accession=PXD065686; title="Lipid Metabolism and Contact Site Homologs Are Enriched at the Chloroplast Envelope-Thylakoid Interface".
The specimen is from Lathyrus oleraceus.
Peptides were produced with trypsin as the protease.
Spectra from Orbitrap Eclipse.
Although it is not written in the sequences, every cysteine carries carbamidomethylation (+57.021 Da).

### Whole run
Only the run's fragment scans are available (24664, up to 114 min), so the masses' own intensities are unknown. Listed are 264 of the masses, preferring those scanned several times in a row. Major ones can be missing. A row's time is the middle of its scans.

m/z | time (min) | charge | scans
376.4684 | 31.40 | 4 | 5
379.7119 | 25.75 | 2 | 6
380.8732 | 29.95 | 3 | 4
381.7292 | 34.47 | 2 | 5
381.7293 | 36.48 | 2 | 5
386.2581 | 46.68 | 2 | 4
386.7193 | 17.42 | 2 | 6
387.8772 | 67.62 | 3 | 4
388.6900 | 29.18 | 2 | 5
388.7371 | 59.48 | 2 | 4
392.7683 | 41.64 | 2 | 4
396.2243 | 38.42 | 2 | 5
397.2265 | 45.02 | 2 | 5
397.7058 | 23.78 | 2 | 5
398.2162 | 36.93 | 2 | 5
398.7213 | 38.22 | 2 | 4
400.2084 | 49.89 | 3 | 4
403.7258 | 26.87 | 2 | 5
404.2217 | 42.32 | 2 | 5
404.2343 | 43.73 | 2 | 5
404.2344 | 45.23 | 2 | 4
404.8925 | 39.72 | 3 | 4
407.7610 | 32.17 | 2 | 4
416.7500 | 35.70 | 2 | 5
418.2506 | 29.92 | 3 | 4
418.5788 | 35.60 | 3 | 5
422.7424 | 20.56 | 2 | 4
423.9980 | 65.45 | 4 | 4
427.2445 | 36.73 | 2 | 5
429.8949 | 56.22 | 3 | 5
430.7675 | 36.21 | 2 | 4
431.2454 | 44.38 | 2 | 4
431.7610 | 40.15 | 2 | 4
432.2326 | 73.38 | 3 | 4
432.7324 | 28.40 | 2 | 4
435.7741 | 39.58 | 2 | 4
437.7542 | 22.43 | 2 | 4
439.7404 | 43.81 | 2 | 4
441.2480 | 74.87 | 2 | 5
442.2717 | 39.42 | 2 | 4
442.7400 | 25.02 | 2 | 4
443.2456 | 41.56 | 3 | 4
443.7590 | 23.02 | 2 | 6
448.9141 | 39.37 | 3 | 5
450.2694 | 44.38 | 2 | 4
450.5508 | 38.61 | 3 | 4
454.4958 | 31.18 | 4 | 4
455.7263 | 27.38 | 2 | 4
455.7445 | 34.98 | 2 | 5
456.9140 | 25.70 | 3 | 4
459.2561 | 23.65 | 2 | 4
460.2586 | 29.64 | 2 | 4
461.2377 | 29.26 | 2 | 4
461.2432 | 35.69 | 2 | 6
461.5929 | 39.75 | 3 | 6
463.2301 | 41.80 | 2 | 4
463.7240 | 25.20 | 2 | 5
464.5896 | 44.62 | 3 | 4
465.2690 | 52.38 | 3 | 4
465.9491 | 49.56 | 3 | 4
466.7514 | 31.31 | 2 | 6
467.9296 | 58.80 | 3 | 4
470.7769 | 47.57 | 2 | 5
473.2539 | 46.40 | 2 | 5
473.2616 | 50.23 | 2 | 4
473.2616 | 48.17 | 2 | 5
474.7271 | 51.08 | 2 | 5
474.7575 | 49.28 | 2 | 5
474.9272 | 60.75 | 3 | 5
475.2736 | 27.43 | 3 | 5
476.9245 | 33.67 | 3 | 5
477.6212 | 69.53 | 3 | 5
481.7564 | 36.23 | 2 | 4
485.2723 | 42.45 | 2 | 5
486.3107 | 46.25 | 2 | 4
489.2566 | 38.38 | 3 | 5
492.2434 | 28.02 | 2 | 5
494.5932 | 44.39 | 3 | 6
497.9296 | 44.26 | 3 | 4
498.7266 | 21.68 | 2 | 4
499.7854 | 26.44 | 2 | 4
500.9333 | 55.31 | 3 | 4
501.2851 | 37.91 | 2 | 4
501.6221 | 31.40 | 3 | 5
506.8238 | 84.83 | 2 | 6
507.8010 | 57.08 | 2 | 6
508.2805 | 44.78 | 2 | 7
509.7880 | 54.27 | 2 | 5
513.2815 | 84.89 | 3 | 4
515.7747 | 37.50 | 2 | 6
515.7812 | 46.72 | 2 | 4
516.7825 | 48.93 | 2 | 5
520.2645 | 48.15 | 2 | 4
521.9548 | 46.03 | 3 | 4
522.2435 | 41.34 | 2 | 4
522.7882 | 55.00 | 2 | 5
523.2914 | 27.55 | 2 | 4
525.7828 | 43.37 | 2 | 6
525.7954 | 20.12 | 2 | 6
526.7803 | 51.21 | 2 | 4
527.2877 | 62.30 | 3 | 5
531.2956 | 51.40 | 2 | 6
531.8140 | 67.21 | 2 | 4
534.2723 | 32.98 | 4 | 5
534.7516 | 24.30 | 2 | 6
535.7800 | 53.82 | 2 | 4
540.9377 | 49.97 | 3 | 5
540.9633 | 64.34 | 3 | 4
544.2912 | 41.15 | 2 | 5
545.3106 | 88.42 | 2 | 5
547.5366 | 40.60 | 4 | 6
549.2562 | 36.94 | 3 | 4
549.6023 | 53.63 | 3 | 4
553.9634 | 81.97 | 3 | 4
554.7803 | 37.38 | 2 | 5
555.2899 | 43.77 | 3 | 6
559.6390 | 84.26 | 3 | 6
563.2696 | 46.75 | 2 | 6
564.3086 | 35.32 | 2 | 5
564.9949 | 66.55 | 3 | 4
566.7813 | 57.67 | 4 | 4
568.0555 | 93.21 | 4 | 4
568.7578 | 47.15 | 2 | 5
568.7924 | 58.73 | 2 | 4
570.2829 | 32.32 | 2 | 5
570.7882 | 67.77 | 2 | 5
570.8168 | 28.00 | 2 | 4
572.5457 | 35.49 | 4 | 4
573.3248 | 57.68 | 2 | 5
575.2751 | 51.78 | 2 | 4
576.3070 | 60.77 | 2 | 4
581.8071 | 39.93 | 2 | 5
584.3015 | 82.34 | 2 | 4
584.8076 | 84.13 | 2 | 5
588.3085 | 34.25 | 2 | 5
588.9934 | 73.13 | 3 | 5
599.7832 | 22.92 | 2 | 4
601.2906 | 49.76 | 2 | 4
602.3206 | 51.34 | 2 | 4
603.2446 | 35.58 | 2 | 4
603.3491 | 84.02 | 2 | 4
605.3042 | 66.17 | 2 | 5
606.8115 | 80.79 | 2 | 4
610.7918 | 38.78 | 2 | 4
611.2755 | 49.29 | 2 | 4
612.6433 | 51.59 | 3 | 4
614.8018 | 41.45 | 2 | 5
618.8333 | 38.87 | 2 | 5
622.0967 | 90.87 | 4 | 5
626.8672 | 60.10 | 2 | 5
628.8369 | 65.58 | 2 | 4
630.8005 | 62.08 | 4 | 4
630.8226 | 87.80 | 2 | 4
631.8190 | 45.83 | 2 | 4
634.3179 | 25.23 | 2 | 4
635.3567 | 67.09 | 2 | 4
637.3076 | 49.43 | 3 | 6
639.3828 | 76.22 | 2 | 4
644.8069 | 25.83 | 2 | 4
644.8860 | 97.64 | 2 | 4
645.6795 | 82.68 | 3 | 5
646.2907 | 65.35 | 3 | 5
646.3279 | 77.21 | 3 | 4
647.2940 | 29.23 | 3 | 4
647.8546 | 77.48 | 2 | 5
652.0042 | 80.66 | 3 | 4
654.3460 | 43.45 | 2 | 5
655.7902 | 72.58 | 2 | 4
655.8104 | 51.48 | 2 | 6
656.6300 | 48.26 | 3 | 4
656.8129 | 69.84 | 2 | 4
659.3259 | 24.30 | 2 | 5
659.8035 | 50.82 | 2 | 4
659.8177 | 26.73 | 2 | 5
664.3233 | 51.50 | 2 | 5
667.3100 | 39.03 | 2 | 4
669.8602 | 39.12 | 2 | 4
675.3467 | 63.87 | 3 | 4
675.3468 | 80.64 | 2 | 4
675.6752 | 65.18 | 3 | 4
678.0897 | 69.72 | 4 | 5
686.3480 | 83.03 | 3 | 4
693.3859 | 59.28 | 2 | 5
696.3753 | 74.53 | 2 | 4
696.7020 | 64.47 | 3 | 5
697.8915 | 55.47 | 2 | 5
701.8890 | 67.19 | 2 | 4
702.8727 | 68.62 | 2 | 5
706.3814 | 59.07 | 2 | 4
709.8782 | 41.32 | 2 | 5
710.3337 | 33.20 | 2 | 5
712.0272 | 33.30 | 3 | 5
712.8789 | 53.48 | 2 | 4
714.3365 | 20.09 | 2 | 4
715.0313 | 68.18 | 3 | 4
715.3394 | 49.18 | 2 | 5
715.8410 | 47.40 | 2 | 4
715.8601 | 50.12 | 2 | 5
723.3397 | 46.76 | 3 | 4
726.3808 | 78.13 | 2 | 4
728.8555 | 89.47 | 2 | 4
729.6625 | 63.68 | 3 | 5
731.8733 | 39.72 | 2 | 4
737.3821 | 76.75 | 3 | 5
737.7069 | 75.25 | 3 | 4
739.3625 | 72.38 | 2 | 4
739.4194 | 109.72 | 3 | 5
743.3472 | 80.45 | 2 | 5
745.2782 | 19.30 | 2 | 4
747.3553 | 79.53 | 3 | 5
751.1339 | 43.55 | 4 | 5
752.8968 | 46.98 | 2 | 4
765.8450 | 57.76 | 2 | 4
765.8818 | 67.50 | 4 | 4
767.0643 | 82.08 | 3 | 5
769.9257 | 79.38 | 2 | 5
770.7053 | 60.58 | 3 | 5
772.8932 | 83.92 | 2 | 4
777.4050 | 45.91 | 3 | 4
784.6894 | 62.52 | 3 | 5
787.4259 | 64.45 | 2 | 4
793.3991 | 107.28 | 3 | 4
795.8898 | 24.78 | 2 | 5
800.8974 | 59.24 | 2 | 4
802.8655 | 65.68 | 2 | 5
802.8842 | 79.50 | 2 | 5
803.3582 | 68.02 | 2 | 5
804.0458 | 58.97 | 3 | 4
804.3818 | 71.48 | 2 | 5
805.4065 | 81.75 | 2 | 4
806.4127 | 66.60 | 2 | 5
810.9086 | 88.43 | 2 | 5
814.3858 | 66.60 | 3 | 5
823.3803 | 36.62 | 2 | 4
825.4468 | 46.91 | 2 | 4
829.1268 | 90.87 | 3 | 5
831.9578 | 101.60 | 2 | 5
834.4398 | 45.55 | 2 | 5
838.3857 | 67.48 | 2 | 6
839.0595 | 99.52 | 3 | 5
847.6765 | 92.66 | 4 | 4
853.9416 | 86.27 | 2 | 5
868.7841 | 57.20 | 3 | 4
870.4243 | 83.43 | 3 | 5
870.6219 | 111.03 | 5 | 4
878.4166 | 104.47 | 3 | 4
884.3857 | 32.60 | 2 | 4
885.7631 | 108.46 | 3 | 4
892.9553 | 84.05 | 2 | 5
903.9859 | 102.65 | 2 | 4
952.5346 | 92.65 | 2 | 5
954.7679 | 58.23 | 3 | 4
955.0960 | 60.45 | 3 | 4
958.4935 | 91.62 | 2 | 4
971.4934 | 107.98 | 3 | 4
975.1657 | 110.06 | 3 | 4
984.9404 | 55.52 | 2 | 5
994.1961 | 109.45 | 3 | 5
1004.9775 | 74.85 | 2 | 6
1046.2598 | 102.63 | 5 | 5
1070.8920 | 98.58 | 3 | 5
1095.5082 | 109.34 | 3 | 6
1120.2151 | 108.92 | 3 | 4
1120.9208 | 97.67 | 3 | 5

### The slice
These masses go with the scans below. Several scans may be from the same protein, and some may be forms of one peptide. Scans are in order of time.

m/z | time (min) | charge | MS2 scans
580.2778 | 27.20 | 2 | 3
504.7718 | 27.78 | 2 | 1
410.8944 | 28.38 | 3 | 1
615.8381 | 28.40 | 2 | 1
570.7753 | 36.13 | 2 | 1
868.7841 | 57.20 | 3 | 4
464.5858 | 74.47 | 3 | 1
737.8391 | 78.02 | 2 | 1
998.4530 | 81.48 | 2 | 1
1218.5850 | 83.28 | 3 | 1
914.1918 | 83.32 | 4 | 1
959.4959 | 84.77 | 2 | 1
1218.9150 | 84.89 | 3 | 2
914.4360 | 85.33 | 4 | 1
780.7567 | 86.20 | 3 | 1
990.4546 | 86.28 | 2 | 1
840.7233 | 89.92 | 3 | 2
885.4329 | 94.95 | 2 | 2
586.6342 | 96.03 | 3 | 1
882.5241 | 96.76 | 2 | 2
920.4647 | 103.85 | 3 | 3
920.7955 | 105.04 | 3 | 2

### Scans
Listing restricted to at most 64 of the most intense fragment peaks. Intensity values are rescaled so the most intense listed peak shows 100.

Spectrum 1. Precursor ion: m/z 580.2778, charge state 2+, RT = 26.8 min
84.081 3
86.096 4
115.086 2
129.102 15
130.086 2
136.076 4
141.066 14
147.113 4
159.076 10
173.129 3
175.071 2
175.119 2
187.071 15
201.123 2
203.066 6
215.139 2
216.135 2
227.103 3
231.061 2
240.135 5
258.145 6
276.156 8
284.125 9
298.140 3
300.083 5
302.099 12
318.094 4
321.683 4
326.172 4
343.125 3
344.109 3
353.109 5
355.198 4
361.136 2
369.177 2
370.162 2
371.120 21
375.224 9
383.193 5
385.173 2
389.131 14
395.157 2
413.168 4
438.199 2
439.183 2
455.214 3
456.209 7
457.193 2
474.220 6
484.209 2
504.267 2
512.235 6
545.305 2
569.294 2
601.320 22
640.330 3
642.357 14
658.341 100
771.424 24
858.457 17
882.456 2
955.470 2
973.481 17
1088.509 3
Annotated peaks: immonium K-NH3 84.081 | immonium L/I 86.096 | y1-H2O+ 129.102 | y1-NH3+ 130.086 | y1+ 147.113 | a2+ 159.076 | int SI-CO 173.129 | int DS-CO 175.071 | b2+ 187.071 | int SI 201.123 | int DS 203.066 | int PE 227.103 | int DD 231.061 | y2-H2O+ 258.145 | y2+ 276.156 | int GPE 284.125 | int DDS-H2O 300.083 | b3+ 302.099 | int DDS 318.094 | int PEV 326.172 | int SIGP 355.198 | a4+ 361.136 | b4-H2O+ 371.120 | y3+ 375.224 | int GPEV 383.193 | b4+ 389.131 | int PEVE 455.214 | b5-H2O+ 484.209 | y4+ 504.267 | y5+ 601.320 | y6-H2O+ 640.330 | y6+ 658.341 | y7+ 771.424 | y8+ 858.457 | y9-H2O+ 955.470 | y9+ 973.481 | y10+ 1088.509
Best match: ADDSIGPEVEK
Match probability: 0.99

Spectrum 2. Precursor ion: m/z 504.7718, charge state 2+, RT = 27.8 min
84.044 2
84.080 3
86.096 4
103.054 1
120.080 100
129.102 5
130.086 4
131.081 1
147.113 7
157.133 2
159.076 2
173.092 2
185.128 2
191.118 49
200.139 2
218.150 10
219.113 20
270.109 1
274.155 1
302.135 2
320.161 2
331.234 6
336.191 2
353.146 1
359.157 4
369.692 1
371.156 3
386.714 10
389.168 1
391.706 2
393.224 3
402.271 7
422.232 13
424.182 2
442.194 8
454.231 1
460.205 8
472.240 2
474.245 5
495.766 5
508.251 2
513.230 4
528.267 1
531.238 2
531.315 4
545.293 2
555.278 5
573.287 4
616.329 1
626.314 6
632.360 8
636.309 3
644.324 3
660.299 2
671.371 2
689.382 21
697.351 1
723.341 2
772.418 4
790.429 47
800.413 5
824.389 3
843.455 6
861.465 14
Annotated peaks: immonium E-H2O 84.044 | immonium K-NH3 84.080 | immonium L/I 86.096 | immonium F 120.080 | y1-H2O+ 129.102 | y1-NH3+ 130.086 | int TG-CO 131.081 | y1+ 147.113 | int AI-CO 157.133 | int TG 159.076 | int AT 173.092 | int AI 185.128 | a2+ 191.118 | y2-H2O+ 200.139 | y2+ 218.150 | b2+ 219.113 | int TEA 302.135 | b3+ 320.161 | y3+ 331.234 | y7-H2O++ 336.191 | int GTEA 359.157 | y8-H2O++ 386.714 | int TGTE 389.168 | y4+ 402.271 | y9-H2O++ 422.232 | prec-H2O++ 495.766 | y5+ 531.315 | y6+ 632.360 | b7-H2O+ 660.299 | y7-H2O+ 671.371 | y7+ 689.382 | y8-H2O+ 772.418 | y8+ 790.429 | y9-H2O+ 843.455 | y9+ 861.465
Best match: FATGTEAIAK
Match probability: 0.99

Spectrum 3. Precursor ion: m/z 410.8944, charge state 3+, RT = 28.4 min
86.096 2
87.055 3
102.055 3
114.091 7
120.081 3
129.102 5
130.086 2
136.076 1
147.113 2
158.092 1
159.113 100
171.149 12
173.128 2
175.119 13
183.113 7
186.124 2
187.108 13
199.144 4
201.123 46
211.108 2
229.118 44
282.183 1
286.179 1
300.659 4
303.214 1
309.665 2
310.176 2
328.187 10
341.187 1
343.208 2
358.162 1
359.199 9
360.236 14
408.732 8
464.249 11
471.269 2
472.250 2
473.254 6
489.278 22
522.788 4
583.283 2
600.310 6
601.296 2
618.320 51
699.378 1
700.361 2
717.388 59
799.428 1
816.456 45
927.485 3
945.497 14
Annotated peaks: immonium E 102.055 | y1-NH3+ 158.092 | a2+ 159.113 | int VV-CO 171.149 | y1+ 175.119 | int GK 186.124 | b2+ 187.108 | int VV 199.144 | int VE-CO 201.123 | int VE-H2O 211.108 | int VE 229.118 | b3+ 286.179 | y5-H2O++ 300.659 | y2+ 303.214 | y5++ 309.665 | int VVE-H2O 310.176 | int VVE 328.187 | y3-NH3+ 343.208 | int VEE 358.162 | y6++ 359.199 | y3+ 360.236 | y7++ 408.732 | y8-H2O++ 464.249 | y4-H2O+ 471.269 | y4-NH3+ 472.250 | y8++ 473.254 | y4+ 489.278 | y9++ 522.788 | y5-H2O+ 600.310 | y5-NH3+ 601.296 | y5+ 618.320 | y6-H2O+ 699.378 | y6-NH3+ 700.361 | y6+ 717.388 | y7-NH3+ 799.428 | y7+ 816.456 | y8-H2O+ 927.485 | y8+ 945.497
Best match: SVVEVVEEGKR
Match probability: 0.99

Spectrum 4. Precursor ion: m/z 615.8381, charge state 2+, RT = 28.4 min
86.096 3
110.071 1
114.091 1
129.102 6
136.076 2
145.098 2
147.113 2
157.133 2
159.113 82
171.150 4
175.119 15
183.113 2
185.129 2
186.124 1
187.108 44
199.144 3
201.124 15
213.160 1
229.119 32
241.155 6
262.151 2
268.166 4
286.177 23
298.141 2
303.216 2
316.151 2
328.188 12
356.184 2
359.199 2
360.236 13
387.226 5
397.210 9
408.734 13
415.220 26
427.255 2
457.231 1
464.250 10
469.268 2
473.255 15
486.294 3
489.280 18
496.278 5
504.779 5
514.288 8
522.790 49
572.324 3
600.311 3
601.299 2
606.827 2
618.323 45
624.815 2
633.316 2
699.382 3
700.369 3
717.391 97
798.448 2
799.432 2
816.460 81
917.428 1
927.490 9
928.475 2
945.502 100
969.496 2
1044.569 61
Same neutral mass as scan 3, at another charge and at about the same time. Recurring here: scan 3's y5+, y6+, y6++, y7+, y7++, y8+, y8++ and y9++.
Annotated peaks: a2+ 159.113 | int VV-CO 171.150 | y1+ 175.119 | int GK 186.124 | b2+ 187.108 | int VV 199.144 | int VE-CO 201.124 | int VE 229.119 | b3-H2O+ 268.166 | b3+ 286.177 | y2+ 303.216 | int VVE 328.188 | y6++ 359.199 | y3+ 360.236 | a4+ 387.226 | b4-H2O+ 397.210 | y7++ 408.734 | b4+ 415.220 | int VVEV 427.255 | int EVVE 457.231 | y8-H2O++ 464.250 | y8++ 473.255 | a5+ 486.294 | y4+ 489.280 | b5-H2O+ 496.278 | b5+ 514.288 | y9++ 522.790 | y10++ 572.324 | y5-H2O+ 600.311 | y5-NH3+ 601.299 | y5+ 618.323 | y6-H2O+ 699.382 | y6-NH3+ 700.369 | y6+ 717.391 | y7-H2O+ 798.448 | y7-NH3+ 799.432 | y7+ 816.460 | y8-H2O+ 927.490 | y8+ 945.502 | y9+ 1044.569
Best match: SVVEVVEEGKR
Match probability: 0.99

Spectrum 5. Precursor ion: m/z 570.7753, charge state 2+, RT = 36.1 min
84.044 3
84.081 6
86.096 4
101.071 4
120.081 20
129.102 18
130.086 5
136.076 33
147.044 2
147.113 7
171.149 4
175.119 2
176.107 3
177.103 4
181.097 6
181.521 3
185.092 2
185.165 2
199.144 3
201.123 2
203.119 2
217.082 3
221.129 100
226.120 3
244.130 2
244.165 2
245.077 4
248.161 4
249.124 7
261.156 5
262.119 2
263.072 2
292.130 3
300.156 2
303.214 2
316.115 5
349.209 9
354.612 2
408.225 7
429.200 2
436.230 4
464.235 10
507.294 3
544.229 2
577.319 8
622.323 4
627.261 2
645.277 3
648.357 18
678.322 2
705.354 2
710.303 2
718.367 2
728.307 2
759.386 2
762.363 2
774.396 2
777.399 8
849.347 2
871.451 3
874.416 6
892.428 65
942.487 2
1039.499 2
Annotated peaks: immonium E-H2O 84.044 | immonium K-NH3 84.081 | immonium L/I 86.096 | immonium F 120.081 | y1-H2O+ 129.102 | y1-NH3+ 130.086 | y1+ 147.113 | int DT 217.082 | a2+ 221.129 | int N[Deamidated]E 245.077 | y2+ 248.161 | b2+ 249.124 | int ALD 300.156 | int N[Deamidated]EA 316.115 | y3+ 349.209 | int N[Deamidated]EAL 429.200 | y4+ 464.235 | y5+ 577.319 | y6+ 648.357 | y7-H2O+ 759.386 | y7+ 777.399 | y8-H2O+ 874.416 | y8+ 892.428 | y9+ 1039.499
Best match: TFN[Deamidated]EALDTTK
Match probability: 0.99

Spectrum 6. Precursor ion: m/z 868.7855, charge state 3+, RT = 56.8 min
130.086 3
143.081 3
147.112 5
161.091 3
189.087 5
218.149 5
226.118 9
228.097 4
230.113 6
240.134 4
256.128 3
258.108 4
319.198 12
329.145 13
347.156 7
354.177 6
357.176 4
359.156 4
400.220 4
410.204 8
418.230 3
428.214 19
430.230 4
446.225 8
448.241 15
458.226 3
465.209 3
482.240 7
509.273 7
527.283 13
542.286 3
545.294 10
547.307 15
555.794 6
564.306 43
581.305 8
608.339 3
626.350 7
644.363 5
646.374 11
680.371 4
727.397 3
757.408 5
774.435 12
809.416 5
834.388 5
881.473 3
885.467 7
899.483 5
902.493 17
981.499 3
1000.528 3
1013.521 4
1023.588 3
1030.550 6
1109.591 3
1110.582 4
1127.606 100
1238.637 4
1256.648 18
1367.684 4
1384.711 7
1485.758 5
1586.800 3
Annotated peaks: y1-NH3+ 130.086 | y1+ 147.112 | a2+ 161.091 | b2+ 189.087 | y2+ 218.149 | int QP 226.118 | b3-H2O+ 228.097 | int TQ 230.113 | y3+ 319.198 | b4-H2O+ 329.145 | b4+ 347.156 | int QQP 354.177 | a5+ 418.230 | b5-H2O+ 428.214 | y4-H2O+ 430.230 | b5+ 446.225 | y4+ 448.241 | b6-H2O+ 527.283 | b6+ 545.294 | y5+ 547.307 | y10-NH3++ 555.794 | y10++ 564.306 | int PQQQV 581.305 | b7-H2O+ 626.350 | b7+ 644.363 | y6+ 646.374 | int PQQQVV 680.371 | b8-H2O+ 727.397 | y7-NH3+ 757.408 | y7+ 774.435 | y8-NH3+ 885.467 | b10-H2O+ 899.483 | y8+ 902.493 | b11-H2O+ 1000.528 | y9-NH3+ 1013.521 | y9+ 1030.550 | y10-H2O+ 1109.591 | y10-NH3+ 1110.582 | y10+ 1127.606 | y11-NH3+ 1238.637
Best match: STGTVVVTTATTTQQPQQQVVETAK isolated at M+1
Match probability: 0.90

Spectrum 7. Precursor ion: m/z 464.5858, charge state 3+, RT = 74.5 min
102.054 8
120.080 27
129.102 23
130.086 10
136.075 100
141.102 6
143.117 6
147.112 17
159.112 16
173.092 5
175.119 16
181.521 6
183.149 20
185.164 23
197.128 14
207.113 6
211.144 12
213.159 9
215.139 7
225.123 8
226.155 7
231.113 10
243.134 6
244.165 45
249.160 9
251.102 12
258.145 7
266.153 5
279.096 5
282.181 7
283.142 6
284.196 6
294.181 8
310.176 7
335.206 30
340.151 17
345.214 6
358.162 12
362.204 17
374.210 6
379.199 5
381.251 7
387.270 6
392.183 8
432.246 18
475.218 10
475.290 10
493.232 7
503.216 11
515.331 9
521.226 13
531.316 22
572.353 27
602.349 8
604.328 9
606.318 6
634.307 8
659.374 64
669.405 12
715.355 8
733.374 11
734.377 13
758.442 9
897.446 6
Annotated peaks: a1+ 102.054 | y1-H2O+ 129.102 | y1-NH3+ 130.086 | immonium Y 136.075 | y1+ 147.112 | int LV-CO 185.164 | int LV 213.159 | a2+ 215.139 | b2-H2O+ 225.123 | y2-H2O+ 226.155 | b2+ 243.134 | y2+ 244.165 | int DY-CO 251.102 | int AVS 258.145 | int DY 279.096 | b3-H2O+ 340.151 | y3+ 345.214 | b3+ 358.162 | int LDY 392.183 | y4+ 432.246 | a4+ 493.232 | b4-H2O+ 503.216 | b4+ 521.226 | y5+ 531.316 | y6+ 602.349 | a5+ 606.318 | b5+ 634.307 | y7+ 659.374 | b6+ 733.374 | y8+ 758.442
Best match: ELDYLVGAVSTPK
Match probability: 0.99

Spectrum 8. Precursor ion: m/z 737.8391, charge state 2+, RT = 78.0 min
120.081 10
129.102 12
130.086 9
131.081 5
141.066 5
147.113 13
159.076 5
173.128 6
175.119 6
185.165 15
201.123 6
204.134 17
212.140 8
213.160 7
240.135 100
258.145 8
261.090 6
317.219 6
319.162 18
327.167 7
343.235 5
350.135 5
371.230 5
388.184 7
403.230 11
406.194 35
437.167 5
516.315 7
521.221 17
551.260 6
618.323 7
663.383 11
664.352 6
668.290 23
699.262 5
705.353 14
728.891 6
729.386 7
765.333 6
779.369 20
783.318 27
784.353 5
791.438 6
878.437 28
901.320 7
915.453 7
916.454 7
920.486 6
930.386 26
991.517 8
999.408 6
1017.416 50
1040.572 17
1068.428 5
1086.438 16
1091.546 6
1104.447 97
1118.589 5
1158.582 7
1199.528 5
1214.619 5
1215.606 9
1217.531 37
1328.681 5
Annotated peaks: -
Best match: no reliable match

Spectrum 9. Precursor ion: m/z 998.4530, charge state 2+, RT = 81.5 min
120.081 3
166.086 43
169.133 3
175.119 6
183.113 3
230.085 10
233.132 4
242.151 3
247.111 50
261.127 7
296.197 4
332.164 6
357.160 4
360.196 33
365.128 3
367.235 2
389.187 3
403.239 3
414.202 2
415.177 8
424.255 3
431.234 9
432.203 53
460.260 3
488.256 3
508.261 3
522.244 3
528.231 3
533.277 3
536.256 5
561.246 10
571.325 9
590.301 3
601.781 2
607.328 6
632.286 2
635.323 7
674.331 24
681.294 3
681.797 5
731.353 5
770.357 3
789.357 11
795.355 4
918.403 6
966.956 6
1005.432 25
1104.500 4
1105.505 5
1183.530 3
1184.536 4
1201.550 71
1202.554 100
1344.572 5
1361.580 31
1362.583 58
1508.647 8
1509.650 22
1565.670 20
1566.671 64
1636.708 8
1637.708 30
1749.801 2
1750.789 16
Annotated peaks: immonium F 120.081 | y1+ 175.119 | b2-CH4SO+ 183.113 | int M[Oxidation]L-CO 233.132 | int LAG 242.151 | b2+ 247.111 | int M[Oxidation]L 261.127 | b3-CH4SO+ 296.197 | int M[Oxidation]LA 332.164 | int CPV 357.160 | b3+ 360.196 | int GFC 365.128 | b4-CH4SO+ 367.235 | int M[Oxidation]LAG 389.187 | a4+ 403.239 | y3-NH3+ 415.177 | b5-CH4SO+ 424.255 | b4+ 431.234 | y3+ 432.203 | a5+ 460.260 | b5+ 488.256 | int PVSED 528.231 | y4+ 561.246 | b6-CH4SO+ 571.325 | a6+ 607.328 | b6+ 635.323 | y5+ 674.331 | y11++ 681.294 | y11++ iso1 681.797 | b7-CH4SO+ 731.353 | y6+ 789.357 | b7+ 795.355 | y7+ 918.403 | y8+ 1005.432 | y9+ 1104.500 | y9+ iso1 1105.505 | y10-H2O+ 1183.530 | y10-NH3+ 1184.536 | y10+ 1201.550 | y10+ iso1 1202.554 | y11-NH3+ 1344.572 | y11+ 1361.580 | y12+ 1508.647 | y13+ 1565.670 | y14+ 1636.708 | y15+ 1749.801
Best match: VM[Oxidation]LAGFCPVSEDLEPCR
Match probability: 0.99

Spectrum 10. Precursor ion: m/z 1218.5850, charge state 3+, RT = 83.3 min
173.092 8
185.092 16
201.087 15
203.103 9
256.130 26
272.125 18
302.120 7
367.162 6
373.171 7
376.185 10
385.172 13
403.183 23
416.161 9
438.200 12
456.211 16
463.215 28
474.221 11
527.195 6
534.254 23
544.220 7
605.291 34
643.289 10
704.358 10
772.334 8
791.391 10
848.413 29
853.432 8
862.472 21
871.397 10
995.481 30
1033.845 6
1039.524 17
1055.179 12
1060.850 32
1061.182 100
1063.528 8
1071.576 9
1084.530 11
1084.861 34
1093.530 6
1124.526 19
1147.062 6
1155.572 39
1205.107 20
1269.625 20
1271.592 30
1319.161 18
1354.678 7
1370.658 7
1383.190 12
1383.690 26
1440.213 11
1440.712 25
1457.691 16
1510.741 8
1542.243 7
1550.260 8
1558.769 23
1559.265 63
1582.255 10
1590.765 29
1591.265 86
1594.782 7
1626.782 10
Annotated peaks: int TA 173.092 | b2-H2O+ 185.092 | int AE 201.087 | b2+ 203.103 | b3-H2O+ 256.130 | int AEA 272.125 | int PGM[Oxidation] 302.120 | int TAEA 373.171 | y3+ 376.185 | b4-H2O+ 385.172 | b4+ 403.183 | int PGM[Oxidation]N 416.161 | b5-H2O+ 456.211 | y4+ 463.215 | b5+ 474.221 | y5+ 534.254 | int PGM[Oxidation]NGA 544.220 | y6+ 605.291 | y7+ 704.358 | y8+ 791.391 | y9+ 848.413 | y10+ 995.481 | y11+ 1124.526 | y22-NH3++ 1147.062 | y22++ 1155.572 | y23++ 1205.107 | y24++ 1269.625 | y12+ 1271.592 | y25++ 1319.161 | y26++ 1354.678 | y13+ 1370.658 | y27++ 1383.190 | y27++ iso1 1383.690 | y28++ 1440.213 | y28++ iso1 1440.712 | y14+ 1457.691 | y30++ 1542.243 | y31-CH4SO++ 1558.769 | y31-CH4SO++ iso1 1559.265 | y31-NH3++ 1582.255 | y31++ 1590.765 | y31++ iso1 1591.265
Best match: TTAEAPGM[Oxidation]NGAVEVPRPTNTSVSVFEFGSVAASNDK
Match probability: 0.99

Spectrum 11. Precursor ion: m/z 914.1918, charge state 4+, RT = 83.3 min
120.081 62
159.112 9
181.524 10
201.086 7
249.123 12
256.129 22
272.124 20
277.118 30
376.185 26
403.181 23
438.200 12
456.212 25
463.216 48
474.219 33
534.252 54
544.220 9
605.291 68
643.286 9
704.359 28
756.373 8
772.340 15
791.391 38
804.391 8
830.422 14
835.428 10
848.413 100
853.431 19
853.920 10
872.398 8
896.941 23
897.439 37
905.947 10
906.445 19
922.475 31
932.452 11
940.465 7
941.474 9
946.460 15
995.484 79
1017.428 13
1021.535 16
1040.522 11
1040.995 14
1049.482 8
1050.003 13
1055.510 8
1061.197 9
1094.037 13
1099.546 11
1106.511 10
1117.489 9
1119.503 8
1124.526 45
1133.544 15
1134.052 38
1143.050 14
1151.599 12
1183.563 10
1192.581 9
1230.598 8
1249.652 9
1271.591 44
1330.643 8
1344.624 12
The same neutral mass as scan 10, in a different charge state and at about the same time. The peaks in common include scan 10's y5+, y6+, y7+, y8+, y9+, y10+, y11+ and y12+.
Annotated peaks: immonium F 120.081 | int AE 201.086 | int FE-CO 249.123 | b3-H2O+ 256.129 | int AEA 272.124 | int FE 277.118 | y3+ 376.185 | b4+ 403.181 | b5-H2O+ 456.212 | y4+ 463.216 | b5+ 474.219 | y5+ 534.252 | int PGM[Oxidation]NGA 544.220 | y6+ 605.291 | y7+ 704.359 | y8+ 791.391 | y9+ 848.413 | y27+++ 922.475 | b19-H2O++ 946.460 | y10+ 995.484 | b11+ 1017.428 | b21-NH3++ 1040.995 | y11-H2O+ 1106.511 | y11+ 1124.526 | b23-H2O++ 1133.544 | b23-NH3++ 1134.052 | b24-NH3++ 1183.563 | y12+ 1271.591 | b14+ 1344.624
Best match: TTAEAPGM[Oxidation]NGAVEVPRPTNTSVSVFEFGSVAASNDK
Match probability: 0.90

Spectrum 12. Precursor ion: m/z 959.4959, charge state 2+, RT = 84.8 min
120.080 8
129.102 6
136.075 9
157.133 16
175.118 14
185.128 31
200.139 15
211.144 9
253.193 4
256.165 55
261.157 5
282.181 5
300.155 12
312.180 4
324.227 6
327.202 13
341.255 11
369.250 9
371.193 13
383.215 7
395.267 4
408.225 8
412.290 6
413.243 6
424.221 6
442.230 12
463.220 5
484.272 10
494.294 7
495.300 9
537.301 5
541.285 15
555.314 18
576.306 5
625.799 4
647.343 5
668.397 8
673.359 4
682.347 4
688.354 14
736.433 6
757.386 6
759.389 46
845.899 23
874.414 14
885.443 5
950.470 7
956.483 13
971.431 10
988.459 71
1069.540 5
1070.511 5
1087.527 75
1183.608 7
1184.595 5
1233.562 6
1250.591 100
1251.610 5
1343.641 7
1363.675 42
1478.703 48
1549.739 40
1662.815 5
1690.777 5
Annotated peaks: immonium F 120.080 | immonium Y 136.075 | a2+ 157.133 | y1+ 175.118 | b2+ 185.128 | b3+ 256.165 | int LAD 300.155 | y2+ 312.180 | int AALA 327.202 | a4+ 341.255 | b4+ 369.250 | int ALAD 371.193 | y3+ 383.215 | int LADL 413.243 | int ADLY 463.220 | b6-H2O+ 537.301 | y5+ 541.285 | b6+ 555.314 | y11++ 625.799 | b7+ 668.397 | y12++ 682.347 | y6+ 688.354 | y7+ 759.389 | y8+ 874.414 | y9-NH3+ 971.431 | y9+ 988.459 | y10-NH3+ 1070.511 | y10+ 1087.527 | y11-NH3+ 1233.562 | y11+ 1250.591 | y12+ 1363.675 | y13+ 1478.703 | y14+ 1549.739 | y15+ 1662.815
Best match: LAALADLYVNDAFGTAHR
Match probability: 0.99
Apparently also in the isolation window: NIPSYCNLAQSYVFGGK, charge 2, m/z 959.46; its peaks: y3+ 261.157 | y4+ 408.225 | y7+ 757.386 | y8+ 885.443 | y9+ 956.483 | y11+ 1183.608 | y12+ 1343.641

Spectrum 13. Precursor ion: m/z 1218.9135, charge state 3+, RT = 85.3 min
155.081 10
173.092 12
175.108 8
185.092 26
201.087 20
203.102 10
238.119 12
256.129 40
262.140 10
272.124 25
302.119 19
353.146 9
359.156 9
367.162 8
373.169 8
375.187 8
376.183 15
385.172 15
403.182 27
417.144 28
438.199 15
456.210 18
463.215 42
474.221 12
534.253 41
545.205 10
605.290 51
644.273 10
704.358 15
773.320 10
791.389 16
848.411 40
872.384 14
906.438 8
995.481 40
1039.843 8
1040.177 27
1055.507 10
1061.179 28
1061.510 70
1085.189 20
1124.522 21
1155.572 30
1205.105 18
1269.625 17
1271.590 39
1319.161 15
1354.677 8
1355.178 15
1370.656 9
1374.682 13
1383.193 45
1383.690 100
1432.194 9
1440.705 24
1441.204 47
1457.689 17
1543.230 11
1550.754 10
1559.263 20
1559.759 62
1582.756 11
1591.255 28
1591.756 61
Relative to scan 11, the neutral mass is about 0.98 Da heavier. The peaks in common include scan 11's y5+, y6+, y7+, y8+, y9+, y10+, y11+ and y12+.
Annotated peaks: int PG 155.081 | int TA 173.092 | a2+ 175.108 | b2-H2O+ 185.092 | int AE 201.087 | b2+ 203.102 | b3-H2O+ 256.129 | y2+ 262.140 | int AEA 272.124 | int PGM[Oxidation] 302.119 | y3-NH3+ 359.156 | int TAEA 373.169 | a4+ 375.187 | y3+ 376.183 | b4-H2O+ 385.172 | b4+ 403.182 | int PGM[Oxidation]N[Deamidated] 417.144 | b5-H2O+ 456.210 | y4+ 463.215 | b5+ 474.221 | y5+ 534.253 | int PGM[Oxidation]N[Deamidated]GA 545.205 | y6+ 605.290 | y7+ 704.358 | y8+ 791.389 | y9+ 848.411 | y10+ 995.481 | y11+ 1124.522 | y22++ 1155.572 | y23++ 1205.105 | y24++ 1269.625 | y12+ 1271.590 | y25++ 1319.161 | y26++ 1354.677 | y26++ iso1 1355.178 | y13+ 1370.656 | y27-NH3++ 1374.682 | y27++ 1383.193 | y27++ iso1 1383.690 | y28-NH3++ 1432.194 | y28++ 1440.705 | y28++ iso1 1441.204 | y14+ 1457.689 | y31-CH4SO++ 1559.263 | y31-CH4SO++ iso1 1559.759 | y31-NH3++ 1582.756 | y31++ 1591.255 | y31++ iso1 1591.756
Best match: TTAEAPGM[Oxidation]N[Deamidated]GAVEVPRPTNTSVSVFEFGSVAASNDK
Match probability: 0.90

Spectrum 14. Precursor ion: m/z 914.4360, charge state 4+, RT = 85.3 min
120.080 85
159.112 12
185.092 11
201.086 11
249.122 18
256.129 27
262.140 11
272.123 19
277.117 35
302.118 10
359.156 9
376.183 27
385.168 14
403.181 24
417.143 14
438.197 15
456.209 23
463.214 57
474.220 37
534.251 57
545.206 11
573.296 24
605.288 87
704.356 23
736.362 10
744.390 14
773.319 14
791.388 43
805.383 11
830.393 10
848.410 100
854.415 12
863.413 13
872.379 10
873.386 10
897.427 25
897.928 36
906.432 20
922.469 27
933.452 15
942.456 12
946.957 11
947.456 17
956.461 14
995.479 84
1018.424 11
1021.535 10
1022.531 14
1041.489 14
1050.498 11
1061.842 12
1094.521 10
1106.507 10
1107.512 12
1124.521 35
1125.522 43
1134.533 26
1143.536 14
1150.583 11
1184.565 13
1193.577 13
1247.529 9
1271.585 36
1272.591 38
The same neutral mass as scan 13, in a different charge state and at about the same time. Shared peaks include that scan's y5+, y6+, y7+, y8+, y9+, y10+, y11+ and y12+.
Annotated peaks: immonium F 120.080 | b2-H2O+ 185.092 | int AE 201.086 | int FE-CO 249.122 | b3-H2O+ 256.129 | y2+ 262.140 | int AEA 272.123 | int FE 277.117 | int PGM[Oxidation] 302.118 | y3-NH3+ 359.156 | y3+ 376.183 | b4-H2O+ 385.168 | b4+ 403.181 | int PGM[Oxidation]N[Deamidated] 417.143 | b5-H2O+ 456.209 | y4+ 463.214 | b5+ 474.220 | y5+ 534.251 | int PGM[Oxidation]N[Deamidated]GA 545.206 | y6+ 605.288 | y7+ 704.356 | y8+ 791.388 | y9-H2O+ 830.393 | y9+ 848.410 | y27+++ 922.469 | y10+ 995.479 | y11-H2O+ 1106.507 | y11-H2O+ iso1 1107.512 | y11+ 1124.521 | y11+ iso1 1125.522 | b23-NH3++ 1134.533 | y12+ 1271.585 | y12+ iso1 1272.591
Best match: TTAEAPGM[Oxidation]N[Deamidated]GAVEVPRPTNTSVSVFEFGSVAASNDK
Match probability: 0.65
Other candidates: TTAEAP[Oxidation]GMN[Deamidated]GAVEVPRPTNTSVSVFEFGSVAASNDK (0.05); none of these (0.30)
Same sequence; the site is what is uncertain.

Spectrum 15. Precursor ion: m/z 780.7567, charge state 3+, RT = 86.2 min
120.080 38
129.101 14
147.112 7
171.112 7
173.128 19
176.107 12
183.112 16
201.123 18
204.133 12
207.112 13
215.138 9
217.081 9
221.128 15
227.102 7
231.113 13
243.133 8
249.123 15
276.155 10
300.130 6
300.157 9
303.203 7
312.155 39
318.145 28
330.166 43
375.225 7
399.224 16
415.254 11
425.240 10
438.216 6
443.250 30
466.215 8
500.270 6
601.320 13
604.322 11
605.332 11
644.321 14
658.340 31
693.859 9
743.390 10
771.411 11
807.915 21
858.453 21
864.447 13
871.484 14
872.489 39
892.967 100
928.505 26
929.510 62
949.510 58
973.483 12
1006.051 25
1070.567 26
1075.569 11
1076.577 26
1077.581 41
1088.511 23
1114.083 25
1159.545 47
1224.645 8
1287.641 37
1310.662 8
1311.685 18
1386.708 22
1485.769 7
Against scan 1, the neutral mass is about 1180.71 Da heavier. Shared peaks include scan 1's y1+, y2+, y3+, y5+, y6+, y8+, y9+ and y10+.
Annotated peaks: y1-H2O+ 129.101 | y1+ 147.112 | int IG 171.112 | a2+ 173.128 | b2-H2O+ 183.112 | b2+ 201.123 | int EL-CO 215.138 | int SE 217.081 | int PE 227.102 | int EL 243.133 | y2+ 276.155 | int GIE 300.157 | b3-H2O+ 312.155 | b3+ 330.166 | y3+ 375.225 | int GIEV 399.224 | a4+ 415.254 | b4-H2O+ 425.240 | b4+ 443.250 | y5+ 601.320 | y12++ 644.321 | y6+ 658.340 | y13++ 693.859 | y14++ 743.390 | y15++ 807.915 | y8+ 858.453 | y16++ 864.447 | y17++ 892.967 | y18++ 949.510 | y9+ 973.483 | y19++ 1006.051 | y20++ 1070.567 | y10+ 1088.511 | y21++ 1114.083 | y11+ 1159.545 | y12+ 1287.641 | y13+ 1386.708 | y14+ 1485.769
Best match: LSELIGIEVVKADDSIGPEVEK
Match probability: 0.99

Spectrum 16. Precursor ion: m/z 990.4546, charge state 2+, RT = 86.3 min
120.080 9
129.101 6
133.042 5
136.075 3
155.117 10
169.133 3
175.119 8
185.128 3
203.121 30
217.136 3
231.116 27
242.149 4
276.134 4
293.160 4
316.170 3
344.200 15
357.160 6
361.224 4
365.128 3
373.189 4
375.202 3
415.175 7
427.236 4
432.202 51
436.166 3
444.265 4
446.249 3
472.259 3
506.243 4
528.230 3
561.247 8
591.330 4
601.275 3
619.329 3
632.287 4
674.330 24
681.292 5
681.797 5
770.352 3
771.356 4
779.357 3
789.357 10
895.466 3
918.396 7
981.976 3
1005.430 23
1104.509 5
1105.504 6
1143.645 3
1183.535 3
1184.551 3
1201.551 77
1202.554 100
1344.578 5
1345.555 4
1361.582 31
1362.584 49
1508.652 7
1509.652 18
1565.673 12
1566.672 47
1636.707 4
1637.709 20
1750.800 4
Compared with scan 9, this peptide measures about 16.00 Da lighter. The peaks in common include scan 9's y8+, y9+, y10+, y11+, y11++, y12+, y13+ and y14+. Shifted by that mass: that scan's b2+ to 231.116, b3+ to 344.200, b5+ to 472.259, b6+ to 619.329, b7+ to 779.357.
Annotated peaks: immonium F 120.080 | immonium C(cam) 133.042 | y1+ 175.119 | int LA 185.128 | a2+ 203.121 | b2+ 231.116 | int LAG 242.149 | int AGF 276.134 | int MLA 316.170 | b3+ 344.200 | int CPV 357.160 | int GFC 365.128 | int MLAG 373.189 | y3-NH3+ 415.175 | y3+ 432.202 | int AGFC 436.166 | a5+ 444.265 | b5+ 472.259 | int PVSED 528.230 | y4+ 561.247 | a6+ 591.330 | y10++ 601.275 | b6+ 619.329 | y5+ 674.330 | y11++ 681.292 | y11++ iso1 681.797 | b7+ 779.357 | y6+ 789.357 | y7+ 918.396 | y8+ 1005.430 | y9+ 1104.509 | y9+ iso1 1105.504 | y10-H2O+ 1183.535 | y10+ 1201.551 | y10+ iso1 1202.554 | y11+ 1361.582 | y11+ iso1 1362.584 | y12+ 1508.652 | y13+ 1565.673 | y14+ 1636.707
Best match: VMLAGFCPVSEDLEPCR
Match probability: 0.99

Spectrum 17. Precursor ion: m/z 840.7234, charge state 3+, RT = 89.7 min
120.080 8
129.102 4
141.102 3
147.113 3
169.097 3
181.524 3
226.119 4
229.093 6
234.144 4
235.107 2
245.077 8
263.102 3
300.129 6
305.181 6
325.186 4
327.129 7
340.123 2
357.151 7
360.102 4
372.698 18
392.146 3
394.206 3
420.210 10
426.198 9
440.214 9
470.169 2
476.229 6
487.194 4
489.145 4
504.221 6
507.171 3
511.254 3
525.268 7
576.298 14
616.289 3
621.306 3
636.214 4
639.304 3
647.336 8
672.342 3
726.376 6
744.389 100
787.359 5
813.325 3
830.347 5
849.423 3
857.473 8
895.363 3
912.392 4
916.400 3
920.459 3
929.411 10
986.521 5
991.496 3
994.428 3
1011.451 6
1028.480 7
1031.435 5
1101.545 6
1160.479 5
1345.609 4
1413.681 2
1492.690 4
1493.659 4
Annotated peaks: -
Best match: unassigned

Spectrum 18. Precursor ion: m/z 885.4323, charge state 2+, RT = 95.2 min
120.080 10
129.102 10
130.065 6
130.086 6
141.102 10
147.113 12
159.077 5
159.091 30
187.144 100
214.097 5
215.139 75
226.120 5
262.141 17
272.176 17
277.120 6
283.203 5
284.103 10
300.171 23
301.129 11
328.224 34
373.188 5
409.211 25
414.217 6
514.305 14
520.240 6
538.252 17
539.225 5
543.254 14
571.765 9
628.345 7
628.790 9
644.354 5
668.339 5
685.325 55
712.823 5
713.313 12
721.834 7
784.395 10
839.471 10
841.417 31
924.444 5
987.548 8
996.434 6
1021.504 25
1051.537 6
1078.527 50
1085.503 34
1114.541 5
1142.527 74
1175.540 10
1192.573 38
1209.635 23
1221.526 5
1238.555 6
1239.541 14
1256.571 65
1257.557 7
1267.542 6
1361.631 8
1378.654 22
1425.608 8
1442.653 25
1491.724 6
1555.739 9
Annotated peaks: immonium F 120.080 | y1-H2O+ 129.102 | y1-NH3+ 130.086 | y1+ 147.113 | immonium W 159.091 | a2+ 187.144 | b2+ 215.139 | y2+ 262.141 | int IW-CO 272.176 | int FE 277.120 | int IW 300.171 | int WN 301.129 | b3+ 328.224 | y3+ 409.211 | int IWN 414.217 | b4+ 514.305 | y4-H2O+ 520.240 | y4+ 538.252 | y9++ 543.254 | y10++ 571.765 | b5+ 628.345 | y11++ 628.790 | b6-NH3+ 668.339 | y5+ 685.325 | y12-H2O++ 712.823 | y12-NH3++ 713.313 | y12++ 721.834 | y6+ 784.395 | y7+ 841.417 | y9-CH4SO+ 1021.504 | y10-CH4SO+ 1078.527 | y9+ 1085.503 | y10+ 1142.527 | y11-CH4SO+ 1192.573 | y11-H2O+ 1238.555 | y11-NH3+ 1239.541 | y11+ 1256.571 | y12-CH4SO+ 1378.654 | y12-NH3+ 1425.608 | y12+ 1442.653 | b13-NH3+ 1491.724 | y13+ 1555.739
Best match: TIIWNGPM[Oxidation]GVFEFDK
Match probability: 0.99

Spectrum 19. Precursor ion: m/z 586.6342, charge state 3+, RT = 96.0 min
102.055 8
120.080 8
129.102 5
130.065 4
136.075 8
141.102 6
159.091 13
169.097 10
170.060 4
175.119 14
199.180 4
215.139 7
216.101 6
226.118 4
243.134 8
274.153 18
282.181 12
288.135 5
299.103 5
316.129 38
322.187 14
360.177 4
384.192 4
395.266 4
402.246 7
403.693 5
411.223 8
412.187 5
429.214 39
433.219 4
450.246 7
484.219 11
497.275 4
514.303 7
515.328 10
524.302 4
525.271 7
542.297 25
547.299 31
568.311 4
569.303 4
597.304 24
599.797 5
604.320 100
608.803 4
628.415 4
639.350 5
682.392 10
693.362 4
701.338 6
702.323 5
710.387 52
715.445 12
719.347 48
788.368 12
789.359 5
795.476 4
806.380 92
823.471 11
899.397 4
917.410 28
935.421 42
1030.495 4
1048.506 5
Annotated peaks: immonium E 102.055 | immonium F 120.080 | int PA-CO 141.102 | immonium W 159.091 | int PA 169.097 | y1+ 175.119 | int EI-CO 215.139 | int PQ 226.118 | int EI 243.134 | y4++ 274.153 | int LPA 282.181 | a2+ 288.135 | b2+ 316.129 | y2+ 322.187 | y6++ 360.177 | int ILPA 395.266 | y7++ 403.693 | int PAIE 411.223 | b3+ 429.214 | y3-NH3+ 433.219 | y3+ 450.246 | a4+ 514.303 | b4+ 542.297 | y4+ 547.299 | y11-H2O++ 599.797 | y5+ 604.320 | y11++ 608.803 | b5+ 639.350 | a6+ 682.392 | y6-NH3+ 702.323 | b6+ 710.387 | y6+ 719.347 | y7-H2O+ 788.368 | y7-NH3+ 789.359 | a7+ 795.476 | y7+ 806.380 | b7+ 823.471 | y8-H2O+ 917.410 | y8+ 935.421 | y9-H2O+ 1030.495 | y9+ 1048.506
Best match: WEILPAIESN[Deamidated]GPQFR
Match probability: 0.99

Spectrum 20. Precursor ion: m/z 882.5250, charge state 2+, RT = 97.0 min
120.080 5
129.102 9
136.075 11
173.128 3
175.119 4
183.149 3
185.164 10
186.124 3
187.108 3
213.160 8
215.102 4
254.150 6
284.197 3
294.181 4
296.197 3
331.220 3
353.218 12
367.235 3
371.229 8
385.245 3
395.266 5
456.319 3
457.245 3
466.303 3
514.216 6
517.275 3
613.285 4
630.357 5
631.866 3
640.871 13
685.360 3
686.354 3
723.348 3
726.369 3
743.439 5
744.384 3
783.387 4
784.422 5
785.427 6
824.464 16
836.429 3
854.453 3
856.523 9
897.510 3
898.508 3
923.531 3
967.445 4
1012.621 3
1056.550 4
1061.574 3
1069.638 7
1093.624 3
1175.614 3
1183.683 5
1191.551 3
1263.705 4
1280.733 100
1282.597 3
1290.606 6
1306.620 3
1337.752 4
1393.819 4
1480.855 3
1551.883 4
Annotated peaks: y1+ 175.119 | a2+ 185.164 | b2+ 213.160 | b3+ 284.197 | b4-H2O+ 353.218 | b4+ 371.229 | b5-H2O+ 466.303 | y4+ 517.275 | y5+ 630.357 | y12-H2O++ 631.866 | y12++ 640.871 | y6+ 743.439 | y7+ 856.523 | y9+ 1012.621 | y10+ 1069.638 | y11+ 1183.683 | y12-NH3+ 1263.705 | y12+ 1280.733 | y13+ 1393.819 | y14+ 1480.855 | y15+ 1551.883
Best match: LVASLPNGGVLLLENVR
Match probability: 0.99

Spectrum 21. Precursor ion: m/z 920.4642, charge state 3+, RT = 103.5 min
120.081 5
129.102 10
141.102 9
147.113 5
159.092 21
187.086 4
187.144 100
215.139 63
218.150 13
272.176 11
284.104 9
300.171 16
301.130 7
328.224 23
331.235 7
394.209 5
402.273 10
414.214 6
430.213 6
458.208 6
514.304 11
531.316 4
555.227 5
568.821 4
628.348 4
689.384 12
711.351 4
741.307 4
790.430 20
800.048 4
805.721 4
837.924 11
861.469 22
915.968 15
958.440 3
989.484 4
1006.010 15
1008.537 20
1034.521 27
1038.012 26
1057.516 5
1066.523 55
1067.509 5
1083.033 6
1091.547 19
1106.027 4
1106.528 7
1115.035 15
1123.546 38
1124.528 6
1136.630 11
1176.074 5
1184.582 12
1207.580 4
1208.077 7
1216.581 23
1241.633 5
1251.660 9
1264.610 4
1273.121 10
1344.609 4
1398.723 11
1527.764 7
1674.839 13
Against scan 18, the neutral mass is about 989.52 Da heavier. Shared peaks include that scan's b2+, b3+, b4+, b5+ and y1+. Shifted by that mass, divided by the ion's charge: that scan's y2+ to 1251.660 (y12+ here), y3+ to 1398.723 (y13+ here), y4+ to 1527.764 (y14+ here), y5+ to 1674.839 (y15+ here), y9++ to 1038.012 (y19++ here).
Annotated peaks: immonium F 120.081 | y1-H2O+ 129.102 | y1+ 147.113 | immonium W 159.092 | a2+ 187.144 | b2+ 215.139 | y2+ 218.150 | int IW-CO 272.176 | int IW 300.171 | int WN 301.130 | b3+ 328.224 | y3+ 331.235 | y4+ 402.273 | int IWN 414.214 | b4+ 514.304 | y5+ 531.316 | y11++ 568.821 | b5+ 628.348 | y7+ 689.384 | y8+ 790.430 | y15++ 837.924 | y9+ 861.469 | y17++ 915.968 | y18++ 989.484 | y19-CH4SO++ 1006.010 | y10+ 1008.537 | y20-CH4SO++ 1034.521 | y19++ 1038.012 | y20-H2O++ 1057.516 | y20++ 1066.523 | y21-CH4SO++ 1091.547 | b20-H2O++ 1106.027 | b20-NH3++ 1106.528 | b20++ 1115.035 | y21++ 1123.546 | y11+ 1136.630 | y22-CH4SO++ 1184.582 | y22-H2O++ 1207.580 | y22-NH3++ 1208.077 | y22++ 1216.581 | y12+ 1251.660 | y23-NH3++ 1264.610 | y23++ 1273.121 | y13+ 1398.723 | y14+ 1527.764 | y15+ 1674.839
Best match: TIIWNGPM[Oxidation]GVFEFDKFATGTEAIAK
Match probability: 0.99

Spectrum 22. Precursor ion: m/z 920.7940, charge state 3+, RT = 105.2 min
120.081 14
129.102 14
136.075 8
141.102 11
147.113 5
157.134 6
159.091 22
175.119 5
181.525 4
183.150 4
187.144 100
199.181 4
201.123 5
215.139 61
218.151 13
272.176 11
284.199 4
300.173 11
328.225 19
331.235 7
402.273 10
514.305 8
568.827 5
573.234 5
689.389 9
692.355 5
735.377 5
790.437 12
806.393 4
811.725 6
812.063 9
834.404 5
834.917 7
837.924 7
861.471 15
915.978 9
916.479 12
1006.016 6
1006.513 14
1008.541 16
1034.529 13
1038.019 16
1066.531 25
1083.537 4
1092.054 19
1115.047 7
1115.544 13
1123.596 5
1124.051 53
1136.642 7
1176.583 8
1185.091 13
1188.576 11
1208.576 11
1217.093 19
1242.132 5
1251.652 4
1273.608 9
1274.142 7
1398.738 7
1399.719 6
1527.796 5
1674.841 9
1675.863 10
Against scan 21, this peptide measures about 0.99 Da heavier. Shared peaks include scan 21's y12+, y13+, y14+, y15+, y15++, y17++, y19++ and y20++. Shifted by that mass, divided by the ion's charge: scan 21's b20++ to 1115.544, y21++ to 1124.051, y22++ to 1217.093, y23++ to 1273.608.
Annotated peaks: immonium F 120.081 | y1-H2O+ 129.102 | y1+ 147.113 | immonium W 159.091 | a2+ 187.144 | y2-NH3+ 201.123 | b2+ 215.139 | y2+ 218.151 | int IW-CO 272.176 | int IW 300.173 | b3+ 328.225 | y3+ 331.235 | y4+ 402.273 | b4+ 514.305 | y11++ 568.827 | y7+ 689.389 | y8+ 790.437 | y22+++ 811.725 | y22+++ iso1 812.063 | y15++ 837.924 | y9+ 861.471 | y17++ 915.978 | y17++ iso1 916.479 | y19-CH4SO++ 1006.016 | y19-CH4SO++ iso1 1006.513 | y10+ 1008.541 | y20-CH4SO++ 1034.529 | y19++ 1038.019 | y20++ 1066.531 | y21-H2O++ 1115.047 | b20++ 1115.544 | y21++ 1124.051 | y11+ 1136.642 | y22-CH4SO++ 1185.091 | y22-NH3++ 1208.576 | y22++ 1217.093 | y12+ 1251.652 | y23++ 1273.608 | y13+ 1398.738 | y14+ 1527.796 | y15+ 1674.841
Best match: TIIWN[Deamidated]GPM[Oxidation]GVFEFDKFATGTEAIAK
Match probability: 0.98

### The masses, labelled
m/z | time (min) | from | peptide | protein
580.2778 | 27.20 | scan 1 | ADDSIGPEVEK | Phosphoglycerate kinase (A0A9D5B9J8)
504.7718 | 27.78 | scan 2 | FATGTEAIAK | Phosphoglycerate kinase (A0A9D5B9J8)
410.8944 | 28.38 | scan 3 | SVVEVVEEGKR | Cardiolipin synthase N-terminal domain-containing protein (A0A9D4WS54)
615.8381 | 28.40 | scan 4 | SVVEVVEEGKR | Cardiolipin synthase N-terminal domain-containing protein (A0A9D4WS54)
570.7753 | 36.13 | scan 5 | TFN[Deamidated]EALDTTK | Phosphoglycerate kinase (A0A9D5B9J8)
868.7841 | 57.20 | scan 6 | STGTVVVTTATTTQQPQQQVVETAK isolated at M+1 | Uncharacterized protein (A0A9D4WFA7)
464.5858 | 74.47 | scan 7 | ELDYLVGAVSTPK | Phosphoglycerate kinase (A0A9D5B9J8)
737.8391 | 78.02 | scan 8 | not assigned | -
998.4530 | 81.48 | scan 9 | VM[Oxidation]LAGFCPVSEDLEPCR | Allyl alcohol dehydrogenase-like protein (A0A9D4YIK9)
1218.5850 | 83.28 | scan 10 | TTAEAPGM[Oxidation]NGAVEVPRPTNTSVSVFEFGSVAASNDK | Allyl alcohol dehydrogenase-like protein (A0A9D4YIK9)
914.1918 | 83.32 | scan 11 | TTAEAPGM[Oxidation]NGAVEVPRPTNTSVSVFEFGSVAASNDK | Allyl alcohol dehydrogenase-like protein (A0A9D4YIK9)
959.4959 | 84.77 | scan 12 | LAALADLYVNDAFGTAHR | Phosphoglycerate kinase (A0A9D5B9J8)
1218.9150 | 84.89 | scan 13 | TTAEAPGM[Oxidation]N[Deamidated]GAVEVPRPTNTSVSVFEFGSVAASNDK | Allyl alcohol dehydrogenase-like protein (A0A9D4YIK9)
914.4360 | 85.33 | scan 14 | TTAEAPGM[Oxidation]N[Deamidated]GAVEVPRPTNTSVSVFEFGSVAASNDK (uncertain) | Allyl alcohol dehydrogenase-like protein (A0A9D4YIK9), if the peptide is right
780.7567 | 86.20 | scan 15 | LSELIGIEVVKADDSIGPEVEK | Phosphoglycerate kinase (A0A9D5B9J8)
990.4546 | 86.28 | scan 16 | VMLAGFCPVSEDLEPCR | Allyl alcohol dehydrogenase-like protein (A0A9D4YIK9)
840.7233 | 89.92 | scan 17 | not assigned | -
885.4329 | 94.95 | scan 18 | TIIWNGPM[Oxidation]GVFEFDK | Phosphoglycerate kinase (A0A9D5B9J8)
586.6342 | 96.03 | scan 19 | WEILPAIESN[Deamidated]GPQFR | Allyl alcohol dehydrogenase-like protein (A0A9D4YIK9)
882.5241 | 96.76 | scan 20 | LVASLPNGGVLLLENVR | Phosphoglycerate kinase (A0A9D5B9J8)
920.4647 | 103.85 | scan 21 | TIIWNGPM[Oxidation]GVFEFDKFATGTEAIAK | Phosphoglycerate kinase (A0A9D5B9J8)
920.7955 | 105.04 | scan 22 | TIIWN[Deamidated]GPM[Oxidation]GVFEFDKFATGTEAIAK | Phosphoglycerate kinase (A0A9D5B9J8)

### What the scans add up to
- Scans 1, 2, 5, 7, 12, 15, 18, 20, 21 and 22: 9 peptides of Phosphoglycerate kinase (KIW84_010283, A0A9D5B9J8). These scans cover residues 158-196, 212-229, 253-265 and 381-415 of its 480 residues.
- Scans 9, 10, 11, 13, 16 and 19: 3 peptides of Allyl alcohol dehydrogenase-like protein (KIW84_025105, A0A9D4YIK9). These scans cover residues 32-99 of its 102 residues. Scan 14 may belong here too.